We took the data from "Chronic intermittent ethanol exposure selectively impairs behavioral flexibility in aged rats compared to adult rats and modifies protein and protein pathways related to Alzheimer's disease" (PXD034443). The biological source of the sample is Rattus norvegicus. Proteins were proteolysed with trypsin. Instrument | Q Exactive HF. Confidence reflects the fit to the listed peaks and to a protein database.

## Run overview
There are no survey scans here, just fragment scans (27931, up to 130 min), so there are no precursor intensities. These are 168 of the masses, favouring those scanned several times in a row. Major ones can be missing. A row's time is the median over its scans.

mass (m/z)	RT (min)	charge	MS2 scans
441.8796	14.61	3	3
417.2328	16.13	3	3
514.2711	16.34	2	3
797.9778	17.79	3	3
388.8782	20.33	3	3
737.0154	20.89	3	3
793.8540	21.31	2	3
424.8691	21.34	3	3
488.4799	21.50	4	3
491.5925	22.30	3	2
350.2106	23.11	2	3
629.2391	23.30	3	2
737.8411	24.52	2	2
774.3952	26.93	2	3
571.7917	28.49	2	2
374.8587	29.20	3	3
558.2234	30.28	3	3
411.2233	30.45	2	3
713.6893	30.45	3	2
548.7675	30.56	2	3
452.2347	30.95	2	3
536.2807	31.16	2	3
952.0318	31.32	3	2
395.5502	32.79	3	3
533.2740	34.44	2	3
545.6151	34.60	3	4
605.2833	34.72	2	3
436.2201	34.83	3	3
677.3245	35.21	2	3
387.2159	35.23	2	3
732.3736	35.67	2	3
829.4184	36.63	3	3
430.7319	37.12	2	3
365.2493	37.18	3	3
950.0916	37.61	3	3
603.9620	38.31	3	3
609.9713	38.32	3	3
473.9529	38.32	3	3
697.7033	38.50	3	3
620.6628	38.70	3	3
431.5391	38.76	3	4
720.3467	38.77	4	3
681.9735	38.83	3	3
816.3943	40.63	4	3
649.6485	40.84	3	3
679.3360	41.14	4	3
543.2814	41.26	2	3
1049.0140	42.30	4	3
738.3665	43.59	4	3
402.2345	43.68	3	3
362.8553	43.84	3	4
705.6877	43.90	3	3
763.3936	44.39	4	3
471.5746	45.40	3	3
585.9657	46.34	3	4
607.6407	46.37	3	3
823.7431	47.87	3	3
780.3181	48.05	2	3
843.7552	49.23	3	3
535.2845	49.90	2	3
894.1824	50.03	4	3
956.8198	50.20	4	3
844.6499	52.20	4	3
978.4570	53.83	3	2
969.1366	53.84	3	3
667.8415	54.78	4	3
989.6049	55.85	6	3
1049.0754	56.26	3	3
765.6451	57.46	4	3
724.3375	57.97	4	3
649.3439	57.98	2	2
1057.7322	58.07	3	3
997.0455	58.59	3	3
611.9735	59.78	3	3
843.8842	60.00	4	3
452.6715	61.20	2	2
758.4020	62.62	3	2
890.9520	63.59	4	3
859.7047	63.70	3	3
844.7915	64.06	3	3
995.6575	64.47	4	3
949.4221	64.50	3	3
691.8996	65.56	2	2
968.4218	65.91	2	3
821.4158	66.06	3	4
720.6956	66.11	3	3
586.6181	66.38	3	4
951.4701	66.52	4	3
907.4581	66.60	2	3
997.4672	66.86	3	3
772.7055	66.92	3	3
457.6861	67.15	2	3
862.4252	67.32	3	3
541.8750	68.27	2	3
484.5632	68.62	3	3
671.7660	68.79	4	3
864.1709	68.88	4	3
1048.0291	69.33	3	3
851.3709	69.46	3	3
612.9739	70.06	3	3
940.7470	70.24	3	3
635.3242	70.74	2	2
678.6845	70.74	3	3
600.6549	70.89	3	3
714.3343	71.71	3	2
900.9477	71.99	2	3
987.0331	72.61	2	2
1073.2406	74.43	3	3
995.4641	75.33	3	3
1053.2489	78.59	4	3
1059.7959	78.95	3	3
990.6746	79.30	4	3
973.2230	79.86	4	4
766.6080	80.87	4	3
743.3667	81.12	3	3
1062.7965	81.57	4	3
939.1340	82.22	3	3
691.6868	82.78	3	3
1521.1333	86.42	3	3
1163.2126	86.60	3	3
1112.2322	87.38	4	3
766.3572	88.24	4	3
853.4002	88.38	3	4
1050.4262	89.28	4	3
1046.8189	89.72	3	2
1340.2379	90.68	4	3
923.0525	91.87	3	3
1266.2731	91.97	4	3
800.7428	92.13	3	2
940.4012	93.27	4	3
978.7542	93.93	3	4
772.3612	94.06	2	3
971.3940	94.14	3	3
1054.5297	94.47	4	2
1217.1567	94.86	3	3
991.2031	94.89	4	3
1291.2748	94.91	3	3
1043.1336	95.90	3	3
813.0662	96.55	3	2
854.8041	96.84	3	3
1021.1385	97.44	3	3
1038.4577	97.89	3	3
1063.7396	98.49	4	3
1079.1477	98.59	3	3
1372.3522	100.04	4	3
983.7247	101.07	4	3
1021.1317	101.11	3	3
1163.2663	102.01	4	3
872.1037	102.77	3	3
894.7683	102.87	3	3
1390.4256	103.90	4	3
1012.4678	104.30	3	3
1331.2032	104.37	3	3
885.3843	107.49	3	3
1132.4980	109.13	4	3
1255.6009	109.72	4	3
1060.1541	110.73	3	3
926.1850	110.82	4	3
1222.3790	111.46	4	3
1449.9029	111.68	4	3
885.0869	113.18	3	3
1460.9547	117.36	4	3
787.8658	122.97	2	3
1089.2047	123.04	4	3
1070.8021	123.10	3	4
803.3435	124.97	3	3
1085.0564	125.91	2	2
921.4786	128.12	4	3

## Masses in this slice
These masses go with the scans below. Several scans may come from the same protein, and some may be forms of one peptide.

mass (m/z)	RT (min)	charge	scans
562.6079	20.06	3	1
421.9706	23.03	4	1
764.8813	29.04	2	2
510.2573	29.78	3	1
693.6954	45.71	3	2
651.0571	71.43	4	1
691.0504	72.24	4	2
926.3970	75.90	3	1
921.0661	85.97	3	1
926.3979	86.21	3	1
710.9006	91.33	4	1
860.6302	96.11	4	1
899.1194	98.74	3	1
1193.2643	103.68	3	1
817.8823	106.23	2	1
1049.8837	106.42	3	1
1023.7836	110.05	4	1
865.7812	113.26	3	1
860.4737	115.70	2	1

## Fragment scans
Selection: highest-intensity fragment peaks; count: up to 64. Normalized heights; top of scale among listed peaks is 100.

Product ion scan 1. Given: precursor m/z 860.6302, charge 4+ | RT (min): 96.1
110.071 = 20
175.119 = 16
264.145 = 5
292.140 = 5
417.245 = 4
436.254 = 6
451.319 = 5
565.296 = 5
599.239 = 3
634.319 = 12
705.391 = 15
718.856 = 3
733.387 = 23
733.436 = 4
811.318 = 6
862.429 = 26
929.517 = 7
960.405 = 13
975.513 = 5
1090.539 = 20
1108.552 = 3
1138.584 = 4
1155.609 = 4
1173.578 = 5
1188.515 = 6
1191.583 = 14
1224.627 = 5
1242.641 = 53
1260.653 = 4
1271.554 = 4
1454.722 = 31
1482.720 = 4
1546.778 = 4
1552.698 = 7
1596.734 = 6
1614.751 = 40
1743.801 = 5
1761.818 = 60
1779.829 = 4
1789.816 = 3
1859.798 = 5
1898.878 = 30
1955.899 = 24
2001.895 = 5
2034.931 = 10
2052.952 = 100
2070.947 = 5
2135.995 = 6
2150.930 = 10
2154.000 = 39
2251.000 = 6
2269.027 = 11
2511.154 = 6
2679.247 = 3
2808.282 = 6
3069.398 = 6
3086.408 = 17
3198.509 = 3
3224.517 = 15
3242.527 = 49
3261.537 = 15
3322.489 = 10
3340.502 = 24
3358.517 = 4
Candidates, best first:
1. [TMTpro]-MES[Phospho]VELDTPGHFC[Carbamidomethyl]PDSPESSRLS[Phospho]LER (doubtful, 35%)
2. [TMTpro]-MES[Phospho]VELDTPGHFC[Carbamidomethyl]PDSPES[Phospho]SRLSLER (doubtful, 30%)
3. [TMTpro]-MES[Phospho]VELDTPGHFC[Carbamidomethyl]PDSPESS[Phospho]RLSLER (doubtful, 30%)
Peak labels (best match): y(1) = 175.119; y(3) = 417.245; y(13) = 1552.698; y(15) = 1859.798; y(18) = 2150.930; b(1) = 436.254; b(2) = 565.296; b(5) = 960.405; b(7) = 1188.515; y(8)-98 = 929.517; y(10)-98 = 1155.609; y(11)-98 = 1242.641; y(13)-98 = 1454.722; y(14)-98 = 1614.751; y(15)-98 = 1761.818; y(16)-98 = 1898.878; y(17)-98 = 1955.899; y(18)-98 = 2052.952; y(19)-98 = 2154.000; y(20)-98 = 2269.027; y(22)-98 = 2511.154; b(3)-98 = 634.319; b(4)-98 = 733.387; b(5)-98 = 862.429; b(6)-98 = 975.513; b(7)-98 = 1090.539; b(8)-98 = 1191.583; b(8)-18 = 1271.554; b(11)-98 = 1482.720; b(13)-98 = 1789.816; b(15)-98 = 2001.895; internal-PGH = 292.140; internal-PGHFC[Carbamidomethyl] = 599.239; imm H = 110.071

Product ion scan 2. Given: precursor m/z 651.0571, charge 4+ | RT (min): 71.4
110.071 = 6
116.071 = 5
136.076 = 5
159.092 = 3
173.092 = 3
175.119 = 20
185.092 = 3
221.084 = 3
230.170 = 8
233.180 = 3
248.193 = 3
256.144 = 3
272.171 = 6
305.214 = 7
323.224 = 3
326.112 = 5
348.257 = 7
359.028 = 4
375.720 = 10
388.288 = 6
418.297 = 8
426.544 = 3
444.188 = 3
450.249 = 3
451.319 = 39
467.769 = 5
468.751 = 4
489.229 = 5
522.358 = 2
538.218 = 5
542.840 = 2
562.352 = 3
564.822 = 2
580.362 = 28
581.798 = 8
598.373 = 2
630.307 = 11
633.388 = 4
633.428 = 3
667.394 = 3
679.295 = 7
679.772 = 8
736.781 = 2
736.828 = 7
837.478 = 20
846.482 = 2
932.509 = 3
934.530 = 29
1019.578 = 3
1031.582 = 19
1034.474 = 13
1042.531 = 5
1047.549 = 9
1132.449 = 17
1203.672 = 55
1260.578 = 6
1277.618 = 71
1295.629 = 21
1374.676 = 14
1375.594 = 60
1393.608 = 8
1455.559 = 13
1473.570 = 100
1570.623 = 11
Candidates, best first:
1. [TMTpro]-RHS[Phospho]T[Phospho]EGPEDPPPWAEK[TMTpro] (confident, 99%)
Peak labels: y(1) = 451.319; y(2) = 580.362; y(4) = 837.478; y(5) = 934.530; y(5)^2 = 467.769; y(6) = 1031.582; y(7)^2 = 564.822; b(2) = 598.373; b(5)^2 = 538.218; b(6) = 1132.449; b(8)^2 = 679.772; b(9) = 1473.570; b(10) = 1570.623; y(2)-18 = 562.352; y(3)-18 = 633.388; b(3)-98 = 667.394; b(5)-98^2 = 489.229; b(6)-98 = 1034.474; b(8)-98 = 1260.578; b(9)-98 = 1375.594; b(9)-18 = 1455.559; b(10)-98^2 = 736.828; imm H = 110.071; imm W = 159.092; cleaved tag = 305.214

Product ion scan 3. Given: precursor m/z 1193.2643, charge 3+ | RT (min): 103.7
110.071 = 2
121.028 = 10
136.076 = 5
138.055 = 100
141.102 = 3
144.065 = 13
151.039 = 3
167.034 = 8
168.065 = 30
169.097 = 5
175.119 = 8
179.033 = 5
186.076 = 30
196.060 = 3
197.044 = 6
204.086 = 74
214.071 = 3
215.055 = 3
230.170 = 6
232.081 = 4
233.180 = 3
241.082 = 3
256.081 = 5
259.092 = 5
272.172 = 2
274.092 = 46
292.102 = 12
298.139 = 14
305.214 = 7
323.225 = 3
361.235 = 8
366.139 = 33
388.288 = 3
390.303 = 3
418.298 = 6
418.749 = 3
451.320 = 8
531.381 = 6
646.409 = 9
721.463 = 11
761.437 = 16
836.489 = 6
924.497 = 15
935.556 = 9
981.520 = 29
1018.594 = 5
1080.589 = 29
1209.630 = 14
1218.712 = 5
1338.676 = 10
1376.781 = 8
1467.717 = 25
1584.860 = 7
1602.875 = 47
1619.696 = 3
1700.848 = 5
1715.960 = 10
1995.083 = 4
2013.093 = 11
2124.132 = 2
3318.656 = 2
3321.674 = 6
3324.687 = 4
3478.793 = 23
Candidates, best first:
1. [TMTpro]-LIDDYGVEEEPAELPEGTSLT[Phospho]VDNK[TMTpro]R (fairly confident, 85%)
2. [TMTpro]-LIDDYGVEEEPAELPEGTS[Phospho]LTVDNK[TMTpro]R (doubtful, 10%)
Peak labels (best match): y(1) = 175.119; y(3) = 721.463; y(3)^2 = 361.235; y(4) = 836.489; y(4)^2 = 418.749; y(5) = 935.556; y(12) = 1700.848; b(1) = 418.298; b(2) = 531.381; b(3) = 646.409; b(4) = 761.437; b(5) = 924.497; b(6) = 981.520; b(7) = 1080.589; b(8) = 1209.630; b(9) = 1338.676; b(10) = 1467.717; y(6)-98 = 1018.594; y(8)-98 = 1218.712; y(10)-98 = 1376.781; y(12)-98 = 1602.875; y(13)-98 = 1715.960; y(16)-98 = 2013.093; a(1) = 390.303; internal-EPA = 298.139; imm Y = 136.076; cleaved tag = 305.214

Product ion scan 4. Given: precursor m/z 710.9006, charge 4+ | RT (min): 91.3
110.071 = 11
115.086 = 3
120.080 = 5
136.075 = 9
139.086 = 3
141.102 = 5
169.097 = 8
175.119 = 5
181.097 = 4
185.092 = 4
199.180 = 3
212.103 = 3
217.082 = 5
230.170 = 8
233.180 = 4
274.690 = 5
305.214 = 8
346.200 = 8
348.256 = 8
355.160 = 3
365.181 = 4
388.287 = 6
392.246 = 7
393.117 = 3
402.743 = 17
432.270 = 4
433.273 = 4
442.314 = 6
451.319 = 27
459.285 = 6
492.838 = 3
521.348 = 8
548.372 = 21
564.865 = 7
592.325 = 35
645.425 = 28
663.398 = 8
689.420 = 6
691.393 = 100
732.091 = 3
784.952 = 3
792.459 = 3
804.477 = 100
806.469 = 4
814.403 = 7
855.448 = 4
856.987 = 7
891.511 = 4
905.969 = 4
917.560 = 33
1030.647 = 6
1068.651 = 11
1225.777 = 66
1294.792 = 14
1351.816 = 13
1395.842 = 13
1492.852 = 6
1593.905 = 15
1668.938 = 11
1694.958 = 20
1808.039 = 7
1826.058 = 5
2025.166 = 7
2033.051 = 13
Candidates, best first:
1. [TMTpro]-GTEVIIITTDTS[Phospho]PSGTK[TMTpro]K[TMTpro] (fairly confident, 95%)
Peak labels: y(1) = 451.319; y(2)^2 = 442.314; y(3)^2 = 492.838; y(4)^2 = 521.348; y(5)^2 = 564.865; y(6) = 1225.777; y(10)^2 = 855.448; y(11)^2 = 905.969; b(3) = 592.325; b(4) = 691.393; b(5) = 804.477; b(6) = 917.560; b(7) = 1030.647; y(7)-98 = 1294.792; y(8)-98 = 1395.842; y(10)-98^2 = 806.469; y(11)-98^2 = 856.987; y(12)-98 = 1826.058; a(4) = 663.398; internal-PS = 185.092; internal-TD = 217.082; cleaved tag = 305.214

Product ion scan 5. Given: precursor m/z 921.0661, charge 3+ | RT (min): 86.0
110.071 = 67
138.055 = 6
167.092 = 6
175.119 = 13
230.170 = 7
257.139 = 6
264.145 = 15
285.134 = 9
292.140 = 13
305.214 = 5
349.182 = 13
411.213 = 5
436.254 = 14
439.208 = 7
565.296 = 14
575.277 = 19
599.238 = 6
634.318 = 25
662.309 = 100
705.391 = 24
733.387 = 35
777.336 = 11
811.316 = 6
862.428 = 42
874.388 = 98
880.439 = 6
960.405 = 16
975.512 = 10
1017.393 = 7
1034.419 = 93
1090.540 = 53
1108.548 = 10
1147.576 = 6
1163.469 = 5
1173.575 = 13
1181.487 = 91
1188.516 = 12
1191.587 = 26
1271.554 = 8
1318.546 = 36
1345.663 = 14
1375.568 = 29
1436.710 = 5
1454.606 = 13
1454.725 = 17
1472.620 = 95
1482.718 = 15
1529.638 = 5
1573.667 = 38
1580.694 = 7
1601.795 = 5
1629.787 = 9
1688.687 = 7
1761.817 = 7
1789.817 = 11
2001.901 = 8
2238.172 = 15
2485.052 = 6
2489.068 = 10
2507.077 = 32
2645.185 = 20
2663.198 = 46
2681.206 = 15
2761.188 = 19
Candidates, best first:
1. [TMTpro]-MES[Phospho]VELDTPGHFC[Carbamidomethyl]PDSPESSR (confident, 99%)
Peak labels: y(1) = 175.119; y(3) = 349.182; y(5) = 575.277; y(6) = 662.309; y(7) = 777.336; y(8) = 874.388; y(9) = 1034.419; y(10) = 1181.487; y(11) = 1318.546; y(12) = 1375.568; y(13) = 1472.620; y(14) = 1573.667; y(15) = 1688.687; y(20)^2 = 1163.469; b(1) = 436.254; b(2) = 565.296; b(5) = 960.405; b(7) = 1188.516; b(11) = 1580.694; y(9)-17 = 1017.393; y(13)-18 = 1454.606; b(3)-98 = 634.318; b(4)-98 = 733.387; b(5)-98 = 862.428; b(6)-98 = 975.512; b(7)-98 = 1090.540; b(8)-98 = 1191.587; b(8)-18 = 1271.554; b(10)-98 = 1345.663; b(11)-98 = 1482.718; b(12)-98 = 1629.787; b(13)-98 = 1789.817; b(15)-98 = 2001.901; b(20)-98 = 2489.068; p = 2761.188; internal-HF-28 = 257.139; internal-HF = 285.134; internal-PGH = 292.140; internal-PGHF = 439.208; internal-PGHFC[Carbamidomethyl] = 599.238; imm H = 110.071; cleaved tag = 305.214

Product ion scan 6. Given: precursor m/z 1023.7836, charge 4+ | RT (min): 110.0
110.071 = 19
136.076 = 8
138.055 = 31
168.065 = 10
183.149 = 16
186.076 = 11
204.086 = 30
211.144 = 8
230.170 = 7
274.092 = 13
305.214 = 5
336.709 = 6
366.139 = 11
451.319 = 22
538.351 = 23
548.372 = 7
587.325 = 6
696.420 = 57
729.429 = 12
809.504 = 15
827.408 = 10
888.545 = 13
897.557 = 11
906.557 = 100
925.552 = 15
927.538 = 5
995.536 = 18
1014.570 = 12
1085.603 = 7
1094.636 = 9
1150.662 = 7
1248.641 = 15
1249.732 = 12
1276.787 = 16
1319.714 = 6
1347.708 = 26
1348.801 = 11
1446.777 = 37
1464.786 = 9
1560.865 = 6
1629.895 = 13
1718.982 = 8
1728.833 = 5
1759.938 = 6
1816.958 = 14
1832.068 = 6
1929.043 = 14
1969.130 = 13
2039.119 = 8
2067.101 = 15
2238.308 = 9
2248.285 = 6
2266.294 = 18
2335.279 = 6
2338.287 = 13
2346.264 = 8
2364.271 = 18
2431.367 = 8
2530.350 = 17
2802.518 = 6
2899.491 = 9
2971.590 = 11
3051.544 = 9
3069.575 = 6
Candidates, best first:
1. [TMTpro]-RAS[Phospho]AGPVPGAVVIAEGLHPSLPS[Phospho]PTGNSTPLGTSK[TMTpro] as its M+1 isotope (fairly confident, 90%)
Peak labels: y(1) = 451.319; y(2) = 538.351; y(4) = 696.420; y(5) = 809.504; y(6) = 906.557; y(8) = 1094.636; b(5) = 827.408; b(10) = 1248.641; b(11) = 1347.708; b(12) = 1446.777; b(15) = 1759.938; b(16) = 1816.958; b(18) = 2067.101; b(21) = 2364.271; y(6)-18 = 888.545; y(28)-17 = 3051.544; b(4)-98^2 = 336.709; b(5)-98 = 729.429; b(7)-98 = 925.552; b(10)-98 = 1150.662; b(11)-98 = 1249.732; b(12)-98 = 1348.801; b(16)-98 = 1718.982; b(17)-98 = 1832.068; b(18)-98 = 1969.130; b(21)-98 = 2266.294; b(21)-18 = 2346.264; b(23)-98 = 2530.350; b(27)-98 = 2899.491; a(11) = 1319.714; a(18) = 2039.119; internal-LP-28 = 183.149; internal-LP = 211.144; imm H = 110.071; cleaved tag = 305.214

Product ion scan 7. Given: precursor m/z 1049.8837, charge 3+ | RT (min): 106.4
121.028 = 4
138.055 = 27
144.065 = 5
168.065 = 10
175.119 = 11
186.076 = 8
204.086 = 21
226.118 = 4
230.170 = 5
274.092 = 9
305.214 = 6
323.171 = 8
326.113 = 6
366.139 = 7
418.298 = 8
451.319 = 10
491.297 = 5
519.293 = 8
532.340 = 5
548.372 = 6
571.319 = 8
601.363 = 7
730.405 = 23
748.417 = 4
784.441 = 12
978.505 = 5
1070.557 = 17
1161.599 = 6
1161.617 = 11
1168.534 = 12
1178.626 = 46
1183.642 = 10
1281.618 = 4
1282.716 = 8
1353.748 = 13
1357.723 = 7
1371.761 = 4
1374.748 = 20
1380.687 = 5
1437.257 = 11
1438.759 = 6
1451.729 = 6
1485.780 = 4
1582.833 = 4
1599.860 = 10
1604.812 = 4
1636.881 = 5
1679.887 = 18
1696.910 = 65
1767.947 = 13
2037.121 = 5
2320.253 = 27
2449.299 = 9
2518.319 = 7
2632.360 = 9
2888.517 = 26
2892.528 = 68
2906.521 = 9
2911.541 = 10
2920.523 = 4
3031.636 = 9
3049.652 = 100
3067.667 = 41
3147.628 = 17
Candidates, best first:
1. [TMTpro]-LNS[Phospho]EPWGLVAPPQPVPPAEGRPGLER (confident, 99%)
Peak labels: y(1) = 175.119; y(5) = 571.319; y(7) = 784.441; y(11) = 1178.626; y(13) = 1374.748; y(15) = 1599.860; y(16) = 1696.910; y(17) = 1767.947; y(20) = 2037.121; y(22) = 2320.253; y(23) = 2449.299; b(1) = 418.298; b(2) = 532.340; b(7) = 1168.534; b(8) = 1281.618; b(9) = 1380.687; b(10) = 1451.729; y(11)-17 = 1161.599; y(13)-17 = 1357.723; y(14)-17 = 1485.780; y(15)-17 = 1582.833; y(16)-17 = 1679.887; y(24)-98 = 2518.319; y(25)-98 = 2632.360; b(3)-98 = 601.363; b(4)-98 = 730.405; b(7)-98 = 1070.557; b(8)-98 = 1183.642; b(9)-98 = 1282.716; b(10)-98 = 1353.748; p = 3147.628; internal-PQ = 226.118; internal-PPQ = 323.171; internal-PPQPV = 519.293; cleaved tag = 305.214

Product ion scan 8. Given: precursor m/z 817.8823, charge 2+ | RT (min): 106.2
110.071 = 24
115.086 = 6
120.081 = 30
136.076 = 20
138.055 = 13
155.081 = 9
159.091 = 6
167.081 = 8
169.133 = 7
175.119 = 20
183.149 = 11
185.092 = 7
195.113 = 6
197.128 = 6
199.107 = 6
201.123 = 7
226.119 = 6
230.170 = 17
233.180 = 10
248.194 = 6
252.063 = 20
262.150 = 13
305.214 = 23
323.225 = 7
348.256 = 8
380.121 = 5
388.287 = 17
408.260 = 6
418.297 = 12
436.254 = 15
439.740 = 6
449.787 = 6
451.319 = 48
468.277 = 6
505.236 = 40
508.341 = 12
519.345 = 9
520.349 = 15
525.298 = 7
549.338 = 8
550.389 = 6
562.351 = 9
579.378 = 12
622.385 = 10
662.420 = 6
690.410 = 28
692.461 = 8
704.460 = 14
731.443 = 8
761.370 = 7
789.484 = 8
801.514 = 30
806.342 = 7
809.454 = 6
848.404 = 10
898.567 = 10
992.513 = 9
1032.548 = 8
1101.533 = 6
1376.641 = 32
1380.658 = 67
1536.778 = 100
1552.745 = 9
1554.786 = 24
Candidates, best first:
1. [TMTpro]-MLLS[Phospho]WDGGESR (confident, 99%)
Peak labels: y(1) = 175.119; y(2) = 262.150; y(5) = 505.236; y(7) = 806.342; b(1) = 436.254; b(2) = 549.338; b(3) = 662.420; y(10)-98 = 1101.533; b(4)-98 = 731.443; b(6)-98 = 1032.548; a(1) = 408.260; imm W = 159.091; cleaved tag = 305.214

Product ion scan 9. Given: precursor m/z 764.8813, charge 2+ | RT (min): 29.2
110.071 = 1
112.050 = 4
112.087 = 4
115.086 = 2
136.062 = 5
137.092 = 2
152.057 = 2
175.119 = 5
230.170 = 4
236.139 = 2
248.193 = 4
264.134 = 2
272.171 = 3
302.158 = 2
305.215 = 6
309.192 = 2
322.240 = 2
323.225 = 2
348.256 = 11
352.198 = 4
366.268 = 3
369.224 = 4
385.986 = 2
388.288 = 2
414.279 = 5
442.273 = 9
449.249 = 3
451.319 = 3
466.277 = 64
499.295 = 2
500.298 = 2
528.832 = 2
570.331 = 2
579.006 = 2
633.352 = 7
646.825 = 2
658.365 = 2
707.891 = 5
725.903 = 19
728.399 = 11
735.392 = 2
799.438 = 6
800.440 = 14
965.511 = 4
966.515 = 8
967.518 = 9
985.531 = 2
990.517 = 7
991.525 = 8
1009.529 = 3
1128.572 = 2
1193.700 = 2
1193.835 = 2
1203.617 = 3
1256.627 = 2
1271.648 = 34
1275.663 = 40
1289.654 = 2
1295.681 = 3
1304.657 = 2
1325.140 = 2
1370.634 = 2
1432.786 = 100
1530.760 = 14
Candidates, best first:
1. [TMTpro]-HGASAAPS[Phospho]PPPR (confident, 99%)
Peak labels: y(1) = 175.119; y(2) = 272.171; y(3) = 369.224; y(4) = 466.277; b(1) = 442.273; b(2) = 499.295; b(3) = 570.331; b(5) = 728.399; b(6) = 799.438; y(3)-17 = 352.198; y(4)-17 = 449.249; b(8)-98 = 965.511; a(1) = 414.279; imm H = 110.071; imm R-17 = 112.087; cleaved tag = 305.215

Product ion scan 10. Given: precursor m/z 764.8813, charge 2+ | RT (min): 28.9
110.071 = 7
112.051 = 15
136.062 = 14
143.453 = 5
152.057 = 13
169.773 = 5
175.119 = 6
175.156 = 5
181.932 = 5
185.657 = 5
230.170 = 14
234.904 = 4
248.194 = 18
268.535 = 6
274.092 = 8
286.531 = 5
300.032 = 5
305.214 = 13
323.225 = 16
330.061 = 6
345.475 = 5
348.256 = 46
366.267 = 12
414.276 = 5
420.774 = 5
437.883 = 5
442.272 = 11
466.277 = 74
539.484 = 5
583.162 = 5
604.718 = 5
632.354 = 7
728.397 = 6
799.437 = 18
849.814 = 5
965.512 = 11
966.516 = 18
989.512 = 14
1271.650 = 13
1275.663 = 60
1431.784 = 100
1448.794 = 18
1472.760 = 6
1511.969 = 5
Same precursor as scan 9 and at about the same time. Recurring here: that scan's b(1), b(5), b(6), y(1) and y(4).
Candidates, best first:
1. [TMTpro]-HGASAAPS[Phospho]PPPR (fairly confident, 90%)
Peak labels: y(1) = 175.119; y(4) = 466.277; b(1) = 442.272; b(5) = 728.397; b(6) = 799.437; y(6)-98 = 632.354; y(11)-98 = 989.512; b(8)-98 = 965.512; a(1) = 414.276; imm H = 110.071; cleaved tag = 305.214

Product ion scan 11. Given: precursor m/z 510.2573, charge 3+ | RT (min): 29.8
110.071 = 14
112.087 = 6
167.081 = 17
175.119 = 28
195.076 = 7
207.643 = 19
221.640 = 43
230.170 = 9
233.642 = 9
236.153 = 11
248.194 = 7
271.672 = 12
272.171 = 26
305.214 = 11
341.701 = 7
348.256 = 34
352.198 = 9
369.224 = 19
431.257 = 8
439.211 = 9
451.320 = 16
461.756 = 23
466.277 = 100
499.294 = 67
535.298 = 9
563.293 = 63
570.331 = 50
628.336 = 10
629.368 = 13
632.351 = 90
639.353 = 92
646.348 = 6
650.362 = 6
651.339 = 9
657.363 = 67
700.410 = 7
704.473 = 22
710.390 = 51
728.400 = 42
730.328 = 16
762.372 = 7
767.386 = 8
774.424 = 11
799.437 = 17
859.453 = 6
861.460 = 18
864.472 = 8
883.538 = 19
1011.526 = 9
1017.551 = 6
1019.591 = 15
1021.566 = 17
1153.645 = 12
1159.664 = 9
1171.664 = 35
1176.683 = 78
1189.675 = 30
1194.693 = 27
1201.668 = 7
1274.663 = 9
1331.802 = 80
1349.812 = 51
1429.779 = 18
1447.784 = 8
The same neutral mass as scan 9, in a different charge state. The peaks in common include scan 9's b(2), b(3), b(5), b(6), y(1), y(2), y(3) and y(4).
Candidates, best first:
1. [TMTpro]-HGASAAPS[Phospho]PPPR (confident, 99%)
Peak labels: y(1) = 175.119; y(2) = 272.171; y(3) = 369.224; y(4) = 466.277; y(4)^2 = 233.642; y(6) = 730.328; b(1)^2 = 221.640; b(2) = 499.294; b(3) = 570.331; b(4) = 657.363; b(5) = 728.400; b(6) = 799.437; y(3)-17 = 352.198; y(5)-98 = 535.298; y(6)-98 = 632.351; y(8)-98 = 774.424; y(9)-98 = 861.460; b(4)-18 = 639.353; b(5)-18 = 710.390; a(4) = 629.368; a(5) = 700.410; imm H = 110.071; imm R-17 = 112.087; cleaved tag = 305.214

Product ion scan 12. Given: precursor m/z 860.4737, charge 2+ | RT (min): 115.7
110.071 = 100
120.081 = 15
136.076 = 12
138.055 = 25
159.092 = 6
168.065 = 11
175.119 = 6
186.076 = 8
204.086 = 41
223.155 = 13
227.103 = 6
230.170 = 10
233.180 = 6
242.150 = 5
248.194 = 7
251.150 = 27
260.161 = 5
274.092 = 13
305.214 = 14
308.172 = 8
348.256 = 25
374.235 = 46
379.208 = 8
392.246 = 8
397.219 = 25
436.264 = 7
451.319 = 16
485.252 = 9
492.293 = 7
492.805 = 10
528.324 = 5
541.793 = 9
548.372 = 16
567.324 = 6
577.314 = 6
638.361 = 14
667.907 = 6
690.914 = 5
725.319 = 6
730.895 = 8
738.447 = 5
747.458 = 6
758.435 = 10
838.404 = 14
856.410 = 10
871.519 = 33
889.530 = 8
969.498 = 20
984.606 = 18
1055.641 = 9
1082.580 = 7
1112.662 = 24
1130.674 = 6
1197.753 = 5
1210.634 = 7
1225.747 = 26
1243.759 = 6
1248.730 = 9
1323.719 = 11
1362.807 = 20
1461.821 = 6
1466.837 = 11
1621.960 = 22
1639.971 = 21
Candidates, best first:
1. [TMTpro]-S[Phospho]PSSLLIAGLHLQ (confident, 98%)
Peak labels: y(2) = 260.161; y(3) = 397.219; y(5) = 567.324; y(6) = 638.361; y(12) = 1248.730; b(5) = 856.410; b(6) = 969.498; b(7) = 1082.580; b(9) = 1210.634; b(10) = 1323.719; b(11)^2 = 730.895; y(2)-18 = 242.150; y(3)-18 = 379.208; y(4)-18 = 492.293; b(4)-18 = 725.319; b(5)-98 = 758.435; b(5)-18 = 838.404; b(6)-98 = 871.519; b(7)-98 = 984.606; b(8)-98 = 1055.641; b(9)-98 = 1112.662; b(10)-98 = 1225.747; b(11)-98 = 1362.807; b(12)-98^2 = 738.447; internal-LH-28 = 223.155; internal-LH = 251.150; internal-GLH = 308.172; imm H = 110.071; cleaved tag = 305.214

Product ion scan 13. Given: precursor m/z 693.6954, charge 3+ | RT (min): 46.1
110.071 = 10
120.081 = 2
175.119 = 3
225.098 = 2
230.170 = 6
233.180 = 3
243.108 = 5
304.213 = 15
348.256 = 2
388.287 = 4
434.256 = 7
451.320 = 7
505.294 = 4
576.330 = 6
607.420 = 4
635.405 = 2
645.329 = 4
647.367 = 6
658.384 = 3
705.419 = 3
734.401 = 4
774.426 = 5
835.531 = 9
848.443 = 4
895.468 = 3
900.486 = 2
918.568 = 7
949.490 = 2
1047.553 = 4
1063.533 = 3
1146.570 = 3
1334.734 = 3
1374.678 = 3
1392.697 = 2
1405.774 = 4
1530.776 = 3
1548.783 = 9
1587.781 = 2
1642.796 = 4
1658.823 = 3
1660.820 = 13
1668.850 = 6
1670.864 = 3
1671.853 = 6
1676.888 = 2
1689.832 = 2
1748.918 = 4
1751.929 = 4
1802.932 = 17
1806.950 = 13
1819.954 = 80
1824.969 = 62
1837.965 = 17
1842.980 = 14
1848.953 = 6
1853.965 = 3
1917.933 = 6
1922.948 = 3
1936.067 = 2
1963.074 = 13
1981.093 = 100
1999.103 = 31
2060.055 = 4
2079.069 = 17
Candidates, best first:
1. [TMTpro]-EAAASNTNT[Phospho]LN[Deamidated]RK[TMTpro] (fairly confident, 90%)
Peak labels: y(1) = 451.320; y(2) = 607.420; y(2)^2 = 304.213; y(4) = 835.531; b(1) = 434.256; b(2) = 505.294; b(3) = 576.330; b(4) = 647.367; b(5) = 734.401; b(6) = 848.443; b(7) = 949.490; b(8) = 1063.533; y(3)-17 = 705.419; y(5)-98 = 918.568; y(9)-98 = 1334.734; y(10)-98 = 1405.774; y(12)-98^2 = 774.426; b(9)-98 = 1146.570; b(11)-98 = 1374.678; b(12)-98 = 1530.776; p = 2079.069

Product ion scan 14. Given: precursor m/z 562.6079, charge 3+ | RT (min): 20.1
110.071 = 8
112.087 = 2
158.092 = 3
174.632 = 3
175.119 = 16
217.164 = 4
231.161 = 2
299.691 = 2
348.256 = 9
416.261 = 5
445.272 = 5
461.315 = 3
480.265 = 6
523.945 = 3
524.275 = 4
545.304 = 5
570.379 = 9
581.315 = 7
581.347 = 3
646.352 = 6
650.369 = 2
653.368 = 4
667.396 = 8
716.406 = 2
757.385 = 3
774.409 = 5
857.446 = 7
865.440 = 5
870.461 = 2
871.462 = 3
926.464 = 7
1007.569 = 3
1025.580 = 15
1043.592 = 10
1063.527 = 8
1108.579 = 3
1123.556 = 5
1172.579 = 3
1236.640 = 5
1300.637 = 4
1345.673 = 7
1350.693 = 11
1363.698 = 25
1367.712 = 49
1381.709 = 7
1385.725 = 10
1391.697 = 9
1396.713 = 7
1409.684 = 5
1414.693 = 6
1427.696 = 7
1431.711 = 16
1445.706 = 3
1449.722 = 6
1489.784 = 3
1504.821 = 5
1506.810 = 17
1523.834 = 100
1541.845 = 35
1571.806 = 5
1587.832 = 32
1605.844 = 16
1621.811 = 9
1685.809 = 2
Candidates, best first:
1. [TMTpro]-RHS[Phospho]M[Oxidation]QTEQIR (fairly confident, 90%)
Peak labels: y(1) = 175.119; y(3) = 416.261; y(4) = 545.304; y(5) = 646.352; y(6) = 774.409; b(1) = 461.315; b(1)^2 = 231.161; b(2)^2 = 299.691; y(1)-17 = 158.092; y(6)-17 = 757.385; y(7)-64 = 857.446; b(2)-17 = 581.347; b(3)-98 = 667.396; b(7)-98 = 1172.579; b(8)-98 = 1300.637; a(2) = 570.379; p = 1685.809; imm H = 110.071; imm R-17 = 112.087

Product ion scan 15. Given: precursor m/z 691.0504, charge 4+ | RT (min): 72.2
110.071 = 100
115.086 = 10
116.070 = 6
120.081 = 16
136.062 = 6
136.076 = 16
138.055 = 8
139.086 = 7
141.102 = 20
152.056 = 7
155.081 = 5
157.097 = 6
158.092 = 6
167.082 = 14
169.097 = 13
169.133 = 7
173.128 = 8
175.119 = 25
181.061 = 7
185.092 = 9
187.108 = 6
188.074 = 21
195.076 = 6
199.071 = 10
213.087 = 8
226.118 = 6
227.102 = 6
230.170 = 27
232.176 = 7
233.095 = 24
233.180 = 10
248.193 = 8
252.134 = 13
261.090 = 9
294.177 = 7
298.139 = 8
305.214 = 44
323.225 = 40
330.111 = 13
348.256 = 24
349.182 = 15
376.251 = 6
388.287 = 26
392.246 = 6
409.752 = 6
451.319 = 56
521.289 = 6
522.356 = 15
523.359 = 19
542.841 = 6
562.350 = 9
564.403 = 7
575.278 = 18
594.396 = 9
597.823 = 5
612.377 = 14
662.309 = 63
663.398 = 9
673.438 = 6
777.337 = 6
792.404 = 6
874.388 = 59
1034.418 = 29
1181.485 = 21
Candidates, best first:
1. [TMTpro]-MES[Phospho]VELDTPGHFC[Carbamidomethyl]PDSPESSR (tentative, 45%)
2. [TMTpro]-MESVELDT[Phospho]PGHFC[Carbamidomethyl]PDSPESSR (tentative, 40%)
Peak labels (best match): y(1) = 175.119; y(3) = 349.182; y(5) = 575.278; y(6) = 662.309; y(7) = 777.337; y(8) = 874.388; y(9) = 1034.418; y(10) = 1181.485; y(1)-17 = 158.092; imm H = 110.071; imm F = 120.081; cleaved tag = 305.214

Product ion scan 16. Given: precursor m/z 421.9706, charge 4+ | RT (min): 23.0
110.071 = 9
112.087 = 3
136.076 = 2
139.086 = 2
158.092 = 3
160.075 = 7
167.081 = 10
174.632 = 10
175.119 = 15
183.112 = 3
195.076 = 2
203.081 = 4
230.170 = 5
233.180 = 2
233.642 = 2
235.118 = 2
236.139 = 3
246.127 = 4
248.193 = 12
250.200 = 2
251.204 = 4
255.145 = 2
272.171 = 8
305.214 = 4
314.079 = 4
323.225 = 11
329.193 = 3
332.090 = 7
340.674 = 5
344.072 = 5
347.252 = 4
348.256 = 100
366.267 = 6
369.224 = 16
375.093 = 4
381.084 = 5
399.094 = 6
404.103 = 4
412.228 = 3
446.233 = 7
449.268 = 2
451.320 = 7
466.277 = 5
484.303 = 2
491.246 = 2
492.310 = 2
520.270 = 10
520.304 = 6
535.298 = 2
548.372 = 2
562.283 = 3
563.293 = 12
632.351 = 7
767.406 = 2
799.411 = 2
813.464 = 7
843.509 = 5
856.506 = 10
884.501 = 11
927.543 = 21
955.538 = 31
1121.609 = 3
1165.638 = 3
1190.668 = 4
Compared with scan 11, this peptide measures about 156.10 Da heavier. Recurring here: that scan's y(1), y(2), y(3), y(4) and y(4)^2. Shifted by that mass: that scan's b(4) to 813.464 (b(5) here), b(5) to 884.501 (b(6) here), b(6) to 955.538 (b(7) here).
Candidates, best first:
1. [TMTpro]-RHGASAAPS[Phospho]PPPR (confident, 99%)
Peak labels: y(1) = 175.119; y(2) = 272.171; y(3) = 369.224; y(4) = 466.277; y(4)^2 = 233.642; b(5) = 813.464; b(6) = 884.501; b(7) = 955.538; y(1)-17 = 158.092; y(2)-17 = 255.145; y(5)-98 = 535.298; y(6)-98 = 632.351; b(9)-98 = 1121.609; a(6) = 856.506; a(7) = 927.543; imm H = 110.071; imm R-17 = 112.087; cleaved tag = 305.214

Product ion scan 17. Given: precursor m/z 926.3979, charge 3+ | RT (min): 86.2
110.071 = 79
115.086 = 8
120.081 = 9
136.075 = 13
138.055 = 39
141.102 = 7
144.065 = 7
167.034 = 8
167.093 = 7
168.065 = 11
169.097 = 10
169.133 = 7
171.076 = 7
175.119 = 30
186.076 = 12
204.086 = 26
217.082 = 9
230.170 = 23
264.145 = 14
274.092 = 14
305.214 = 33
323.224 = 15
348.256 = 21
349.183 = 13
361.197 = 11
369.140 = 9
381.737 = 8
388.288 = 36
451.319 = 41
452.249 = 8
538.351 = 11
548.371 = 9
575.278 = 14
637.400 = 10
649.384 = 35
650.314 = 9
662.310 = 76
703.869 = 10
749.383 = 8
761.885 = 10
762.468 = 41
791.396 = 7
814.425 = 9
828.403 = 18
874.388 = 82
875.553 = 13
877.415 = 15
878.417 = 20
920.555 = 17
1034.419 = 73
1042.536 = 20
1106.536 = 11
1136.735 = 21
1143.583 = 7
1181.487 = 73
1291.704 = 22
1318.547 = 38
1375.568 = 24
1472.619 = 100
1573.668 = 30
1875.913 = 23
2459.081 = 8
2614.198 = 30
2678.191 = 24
Relative to scan 5, this peptide measures about 16.00 Da heavier. The peaks in common include scan 5's y(6), y(8), y(9), y(10), y(11), y(12), y(13) and y(14). Moved by the same mass: that scan's b(1) to 452.249.
Candidates, best first:
1. [TMTpro]-M[Oxidation]ES[Phospho]VELDTPGHFC[Carbamidomethyl]PDSPESSR (confident, 99%)
Peak labels: y(1) = 175.119; y(3) = 349.183; y(5) = 575.278; y(6) = 662.310; y(8) = 874.388; y(9) = 1034.419; y(10) = 1181.487; y(11) = 1318.547; y(12) = 1375.568; y(13) = 1472.619; y(14) = 1573.668; b(1) = 452.249; b(3)-98 = 650.314; b(4)-98 = 749.383; b(5)-98 = 878.417; b(7)-98 = 1106.536; internal-DT = 217.082; imm H = 110.071; imm F = 120.081; cleaved tag = 305.214

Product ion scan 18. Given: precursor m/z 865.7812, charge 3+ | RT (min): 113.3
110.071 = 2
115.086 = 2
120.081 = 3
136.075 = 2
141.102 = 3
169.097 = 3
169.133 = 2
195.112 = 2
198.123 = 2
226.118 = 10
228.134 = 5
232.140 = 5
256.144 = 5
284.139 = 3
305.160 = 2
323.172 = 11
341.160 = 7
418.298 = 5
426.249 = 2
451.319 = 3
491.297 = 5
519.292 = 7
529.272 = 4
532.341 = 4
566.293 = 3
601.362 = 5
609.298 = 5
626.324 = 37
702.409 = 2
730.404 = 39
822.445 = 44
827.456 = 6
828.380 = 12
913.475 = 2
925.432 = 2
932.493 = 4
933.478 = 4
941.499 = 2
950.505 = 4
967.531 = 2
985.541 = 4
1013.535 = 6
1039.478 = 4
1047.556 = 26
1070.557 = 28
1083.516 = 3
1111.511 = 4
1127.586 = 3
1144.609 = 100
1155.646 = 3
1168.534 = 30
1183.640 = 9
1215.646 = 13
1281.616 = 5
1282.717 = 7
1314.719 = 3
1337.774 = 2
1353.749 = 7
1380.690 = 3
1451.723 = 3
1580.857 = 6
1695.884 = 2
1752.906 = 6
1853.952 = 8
Relative to scan 7, this peptide measures about 552.31 Da lighter. The peaks in common include that scan's b(1), b(2), b(7), b(8), b(9) and b(10). Moved by the same mass: scan 7's y(7) to 232.140 (y(2) here), y(11) to 626.324 (y(6) here), y(13) to 822.445 (y(8) here), y(15) to 1047.556 (y(10) here), y(16) to 1144.609 (y(11) here).
Candidates, best first:
1. [TMTpro]-LNS[Phospho]EPWGLVAPPQPVPPAEGR (confident, 99%)
Peak labels: y(2) = 232.140; y(5) = 529.272; y(6) = 626.324; y(8) = 822.445; y(9) = 950.505; y(10) = 1047.556; y(11) = 1144.609; y(12) = 1215.646; y(13) = 1314.719; b(1) = 418.298; b(2) = 532.341; b(4) = 828.380; b(5) = 925.432; b(6) = 1111.511; b(7) = 1168.534; b(8) = 1281.616; b(9) = 1380.690; b(10) = 1451.723; y(6)-17 = 609.298; y(9)-18 = 932.493; y(9)-17 = 933.478; y(11)-17 = 1127.586; b(3)-98 = 601.362; b(4)-98 = 730.404; b(5)-98 = 827.456; b(6)-98 = 1013.535; b(7)-98 = 1070.557; b(8)-98 = 1183.640; b(9)-98 = 1282.717; b(10)-98 = 1353.749; a(6) = 1083.516; internal-AP-28 = 141.102; internal-AP = 169.097; internal-PP = 195.112; internal-PQ-28 = 198.123; internal-PQ = 226.118; internal-PW-28 = 256.144; internal-PW = 284.139; internal-PPQ = 323.172; internal-PWG = 341.160; internal-PPQPV = 519.292

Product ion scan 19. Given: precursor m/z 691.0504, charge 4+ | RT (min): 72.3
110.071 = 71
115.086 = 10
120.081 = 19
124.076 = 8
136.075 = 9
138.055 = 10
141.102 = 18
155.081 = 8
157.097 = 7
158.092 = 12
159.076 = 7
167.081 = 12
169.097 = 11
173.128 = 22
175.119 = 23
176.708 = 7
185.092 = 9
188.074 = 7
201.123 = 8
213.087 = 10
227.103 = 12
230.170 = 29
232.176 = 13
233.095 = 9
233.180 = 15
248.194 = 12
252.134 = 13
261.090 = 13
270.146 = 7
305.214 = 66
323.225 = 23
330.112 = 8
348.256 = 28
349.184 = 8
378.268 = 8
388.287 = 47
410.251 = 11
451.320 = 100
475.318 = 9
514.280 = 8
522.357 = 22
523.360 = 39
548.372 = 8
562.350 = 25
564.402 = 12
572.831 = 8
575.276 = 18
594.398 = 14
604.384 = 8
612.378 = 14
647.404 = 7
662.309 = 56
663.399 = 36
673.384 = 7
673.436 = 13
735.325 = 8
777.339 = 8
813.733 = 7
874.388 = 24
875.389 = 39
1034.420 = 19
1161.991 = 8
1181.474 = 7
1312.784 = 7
The same neutral mass as scan 5, at another charge, but 14 min earlier. Recurring here: scan 5's y(1), y(3), y(5), y(6), y(7), y(8) and y(9).
Candidates, best first:
1. [TMTpro]-MES[Phospho]VELDTPGHFC[Carbamidomethyl]PDSPESSR (tentative, 50%)
2. [TMTpro]-MESVELDT[Phospho]PGHFC[Carbamidomethyl]PDSPESSR (tentative, 40%)
Peak labels (best match): y(1) = 175.119; y(3) = 349.184; y(5) = 575.276; y(6) = 662.309; y(7) = 777.339; y(8) = 874.388; y(9) = 1034.420; y(1)-17 = 158.092; imm H = 110.071; imm F = 120.081; cleaved tag = 305.214

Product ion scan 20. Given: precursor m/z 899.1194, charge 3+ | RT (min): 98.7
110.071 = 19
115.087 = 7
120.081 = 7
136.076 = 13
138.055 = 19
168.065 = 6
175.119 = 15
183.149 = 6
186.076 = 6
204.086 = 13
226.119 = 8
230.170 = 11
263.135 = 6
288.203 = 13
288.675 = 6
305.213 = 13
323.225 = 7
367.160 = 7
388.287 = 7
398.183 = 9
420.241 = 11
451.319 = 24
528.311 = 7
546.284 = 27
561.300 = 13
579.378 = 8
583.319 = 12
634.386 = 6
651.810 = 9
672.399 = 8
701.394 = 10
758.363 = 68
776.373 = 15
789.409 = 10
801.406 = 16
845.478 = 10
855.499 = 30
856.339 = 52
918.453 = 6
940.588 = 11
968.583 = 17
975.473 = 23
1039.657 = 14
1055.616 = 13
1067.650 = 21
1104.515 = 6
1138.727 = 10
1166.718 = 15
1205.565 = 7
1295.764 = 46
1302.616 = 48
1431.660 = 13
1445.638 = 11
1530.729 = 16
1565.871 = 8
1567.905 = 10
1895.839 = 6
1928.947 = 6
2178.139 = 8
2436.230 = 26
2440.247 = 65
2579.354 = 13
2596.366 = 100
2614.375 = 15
Candidates, best first:
1. [TMTpro]-DRLPS[Phospho]IVVEPTEGEVESGELR (confident, 99%)
Peak labels: y(1) = 175.119; y(2) = 288.203; y(5) = 561.300; y(7) = 789.409; y(8) = 918.453; y(9) = 975.473; y(10) = 1104.515; y(11) = 1205.565; y(12) = 1302.616; y(12)^2 = 651.810; y(13) = 1431.660; y(14) = 1530.729; b(1) = 420.241; b(2)^2 = 288.675; b(7)^2 = 583.319; y(20)-98 = 2178.139; b(3)-17 = 672.399; b(5)-98 = 855.499; b(6)-98 = 968.583; b(7)-98 = 1067.650; b(8)-98 = 1166.718; b(9)-98 = 1295.764; cleaved tag = 305.213

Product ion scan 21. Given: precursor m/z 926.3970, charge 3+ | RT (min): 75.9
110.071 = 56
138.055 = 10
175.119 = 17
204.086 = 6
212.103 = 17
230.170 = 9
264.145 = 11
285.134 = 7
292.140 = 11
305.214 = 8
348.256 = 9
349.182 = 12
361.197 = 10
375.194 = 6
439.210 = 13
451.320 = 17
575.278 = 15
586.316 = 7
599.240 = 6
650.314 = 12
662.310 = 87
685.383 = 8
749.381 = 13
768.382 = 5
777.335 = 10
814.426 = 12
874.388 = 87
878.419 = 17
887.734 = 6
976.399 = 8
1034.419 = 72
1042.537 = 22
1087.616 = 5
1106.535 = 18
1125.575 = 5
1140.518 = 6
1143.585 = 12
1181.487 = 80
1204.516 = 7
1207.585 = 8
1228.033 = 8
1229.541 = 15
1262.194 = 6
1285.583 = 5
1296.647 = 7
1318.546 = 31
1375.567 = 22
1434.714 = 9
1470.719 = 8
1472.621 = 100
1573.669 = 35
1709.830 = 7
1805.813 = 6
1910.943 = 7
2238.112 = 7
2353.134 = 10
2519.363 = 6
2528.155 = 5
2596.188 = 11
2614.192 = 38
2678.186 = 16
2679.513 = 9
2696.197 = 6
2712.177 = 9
The same precursor as scan 17, but 10 min earlier. Recurring here: that scan's y(6), y(8), y(9), y(10), y(11), y(12), y(13) and y(14).
Candidates, best first:
1. [TMTpro]-M[Oxidation]ES[Phospho]VELDTPGHFC[Carbamidomethyl]PDSPESSR (confident, 99%)
Peak labels: y(1) = 175.119; y(3) = 349.182; y(5) = 575.278; y(6) = 662.310; y(7) = 777.335; y(8) = 874.388; y(9) = 1034.419; y(10) = 1181.487; y(11) = 1318.546; y(12) = 1375.567; y(13) = 1472.621; y(14) = 1573.669; b(5) = 976.399; b(7) = 1204.516; b(3)-98 = 650.314; b(4)-98 = 749.381; b(5)-98 = 878.419; b(7)-98 = 1106.535; b(7)-64 = 1140.518; b(8)-98 = 1207.585; b(13)-98 = 1805.813; internal-HF = 285.134; internal-PGH = 292.140; internal-PGHF = 439.210; internal-PGHFC[Carbamidomethyl] = 599.240; imm H = 110.071; cleaved tag = 305.214

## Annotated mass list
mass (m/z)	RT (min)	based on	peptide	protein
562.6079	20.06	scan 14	[TMTpro]-RHS[Phospho]M[Oxidation]QTEQIR	Ankrd34a
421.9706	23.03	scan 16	[TMTpro]-RHGASAAPS[Phospho]PPPR	Tbc1d10b
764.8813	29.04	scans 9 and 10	[TMTpro]-HGASAAPS[Phospho]PPPR	Tbc1d10b
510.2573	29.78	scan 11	[TMTpro]-HGASAAPS[Phospho]PPPR	Tbc1d10b
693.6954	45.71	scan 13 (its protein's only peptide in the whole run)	[TMTpro]-EAAASNTNT[Phospho]LN[Deamidated]RK[TMTpro]	Cacng8 (rests on one peptide)
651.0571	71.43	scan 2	[TMTpro]-RHS[Phospho]T[Phospho]EGPEDPPPWAEK[TMTpro]	Ankrd34a
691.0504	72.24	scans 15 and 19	[TMTpro]-MES[Phospho]VELDTPGHFC[Carbamidomethyl]PDSPESSR (site uncertain)	Ankrd34a
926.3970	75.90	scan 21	[TMTpro]-M[Oxidation]ES[Phospho]VELDTPGHFC[Carbamidomethyl]PDSPESSR	Ankrd34a
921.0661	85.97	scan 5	[TMTpro]-MES[Phospho]VELDTPGHFC[Carbamidomethyl]PDSPESSR	Ankrd34a
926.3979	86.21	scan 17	[TMTpro]-M[Oxidation]ES[Phospho]VELDTPGHFC[Carbamidomethyl]PDSPESSR	Ankrd34a
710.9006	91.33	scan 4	[TMTpro]-GTEVIIITTDTS[Phospho]PSGTK[TMTpro]K[TMTpro]	Ankrd34a
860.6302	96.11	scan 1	[TMTpro]-MES[Phospho]VELDTPGHFC[Carbamidomethyl]PDSPESSRLS[Phospho]LER (site uncertain)	Ankrd34a
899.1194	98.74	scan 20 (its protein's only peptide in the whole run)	[TMTpro]-DRLPS[Phospho]IVVEPTEGEVESGELR	Lbh (rests on one peptide)
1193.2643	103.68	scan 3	[TMTpro]-LIDDYGVEEEPAELPEGTSLT[Phospho]VDNK[TMTpro]R (site uncertain)	Pura
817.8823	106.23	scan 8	[TMTpro]-MLLS[Phospho]WDGGESR	Fam91a1
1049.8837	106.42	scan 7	[TMTpro]-LNS[Phospho]EPWGLVAPPQPVPPAEGRPGLER	Ankrd34a
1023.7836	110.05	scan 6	[TMTpro]-RAS[Phospho]AGPVPGAVVIAEGLHPSLPS[Phospho]PTGNSTPLGTSK[TMTpro] as its M+1 isotope	Tbc1d10b
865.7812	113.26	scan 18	[TMTpro]-LNS[Phospho]EPWGLVAPPQPVPPAEGR	Ankrd34a
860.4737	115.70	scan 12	[TMTpro]-S[Phospho]PSSLLIAGLHLQ	Fam91a1

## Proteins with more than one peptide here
- Scans 1, 2, 4, 5, 7, 14, 15, 17, 18, 19 and 21: 7 peptides of Ankyrin repeat domain-containing protein 34A (Ankrd34a, Q5BJT1). These scans cover residues 138-155, 244-269, 288-303, 335-360 and 470-479 of its 495 residues.
- Scans 6, 9, 10, 11 and 16: 3 peptides of TBC1 domain family, member 10b (Predicted) (Tbc1d10b, A6I9M3). These scans cover residues 14-26 and 668-702 of its 795 residues.
- Scans 8 and 12: 2 peptides of Fam91a1 protein (Fam91a1, B2RYP3). These scans cover residues 329-339 and 826-838 of its 838 residues.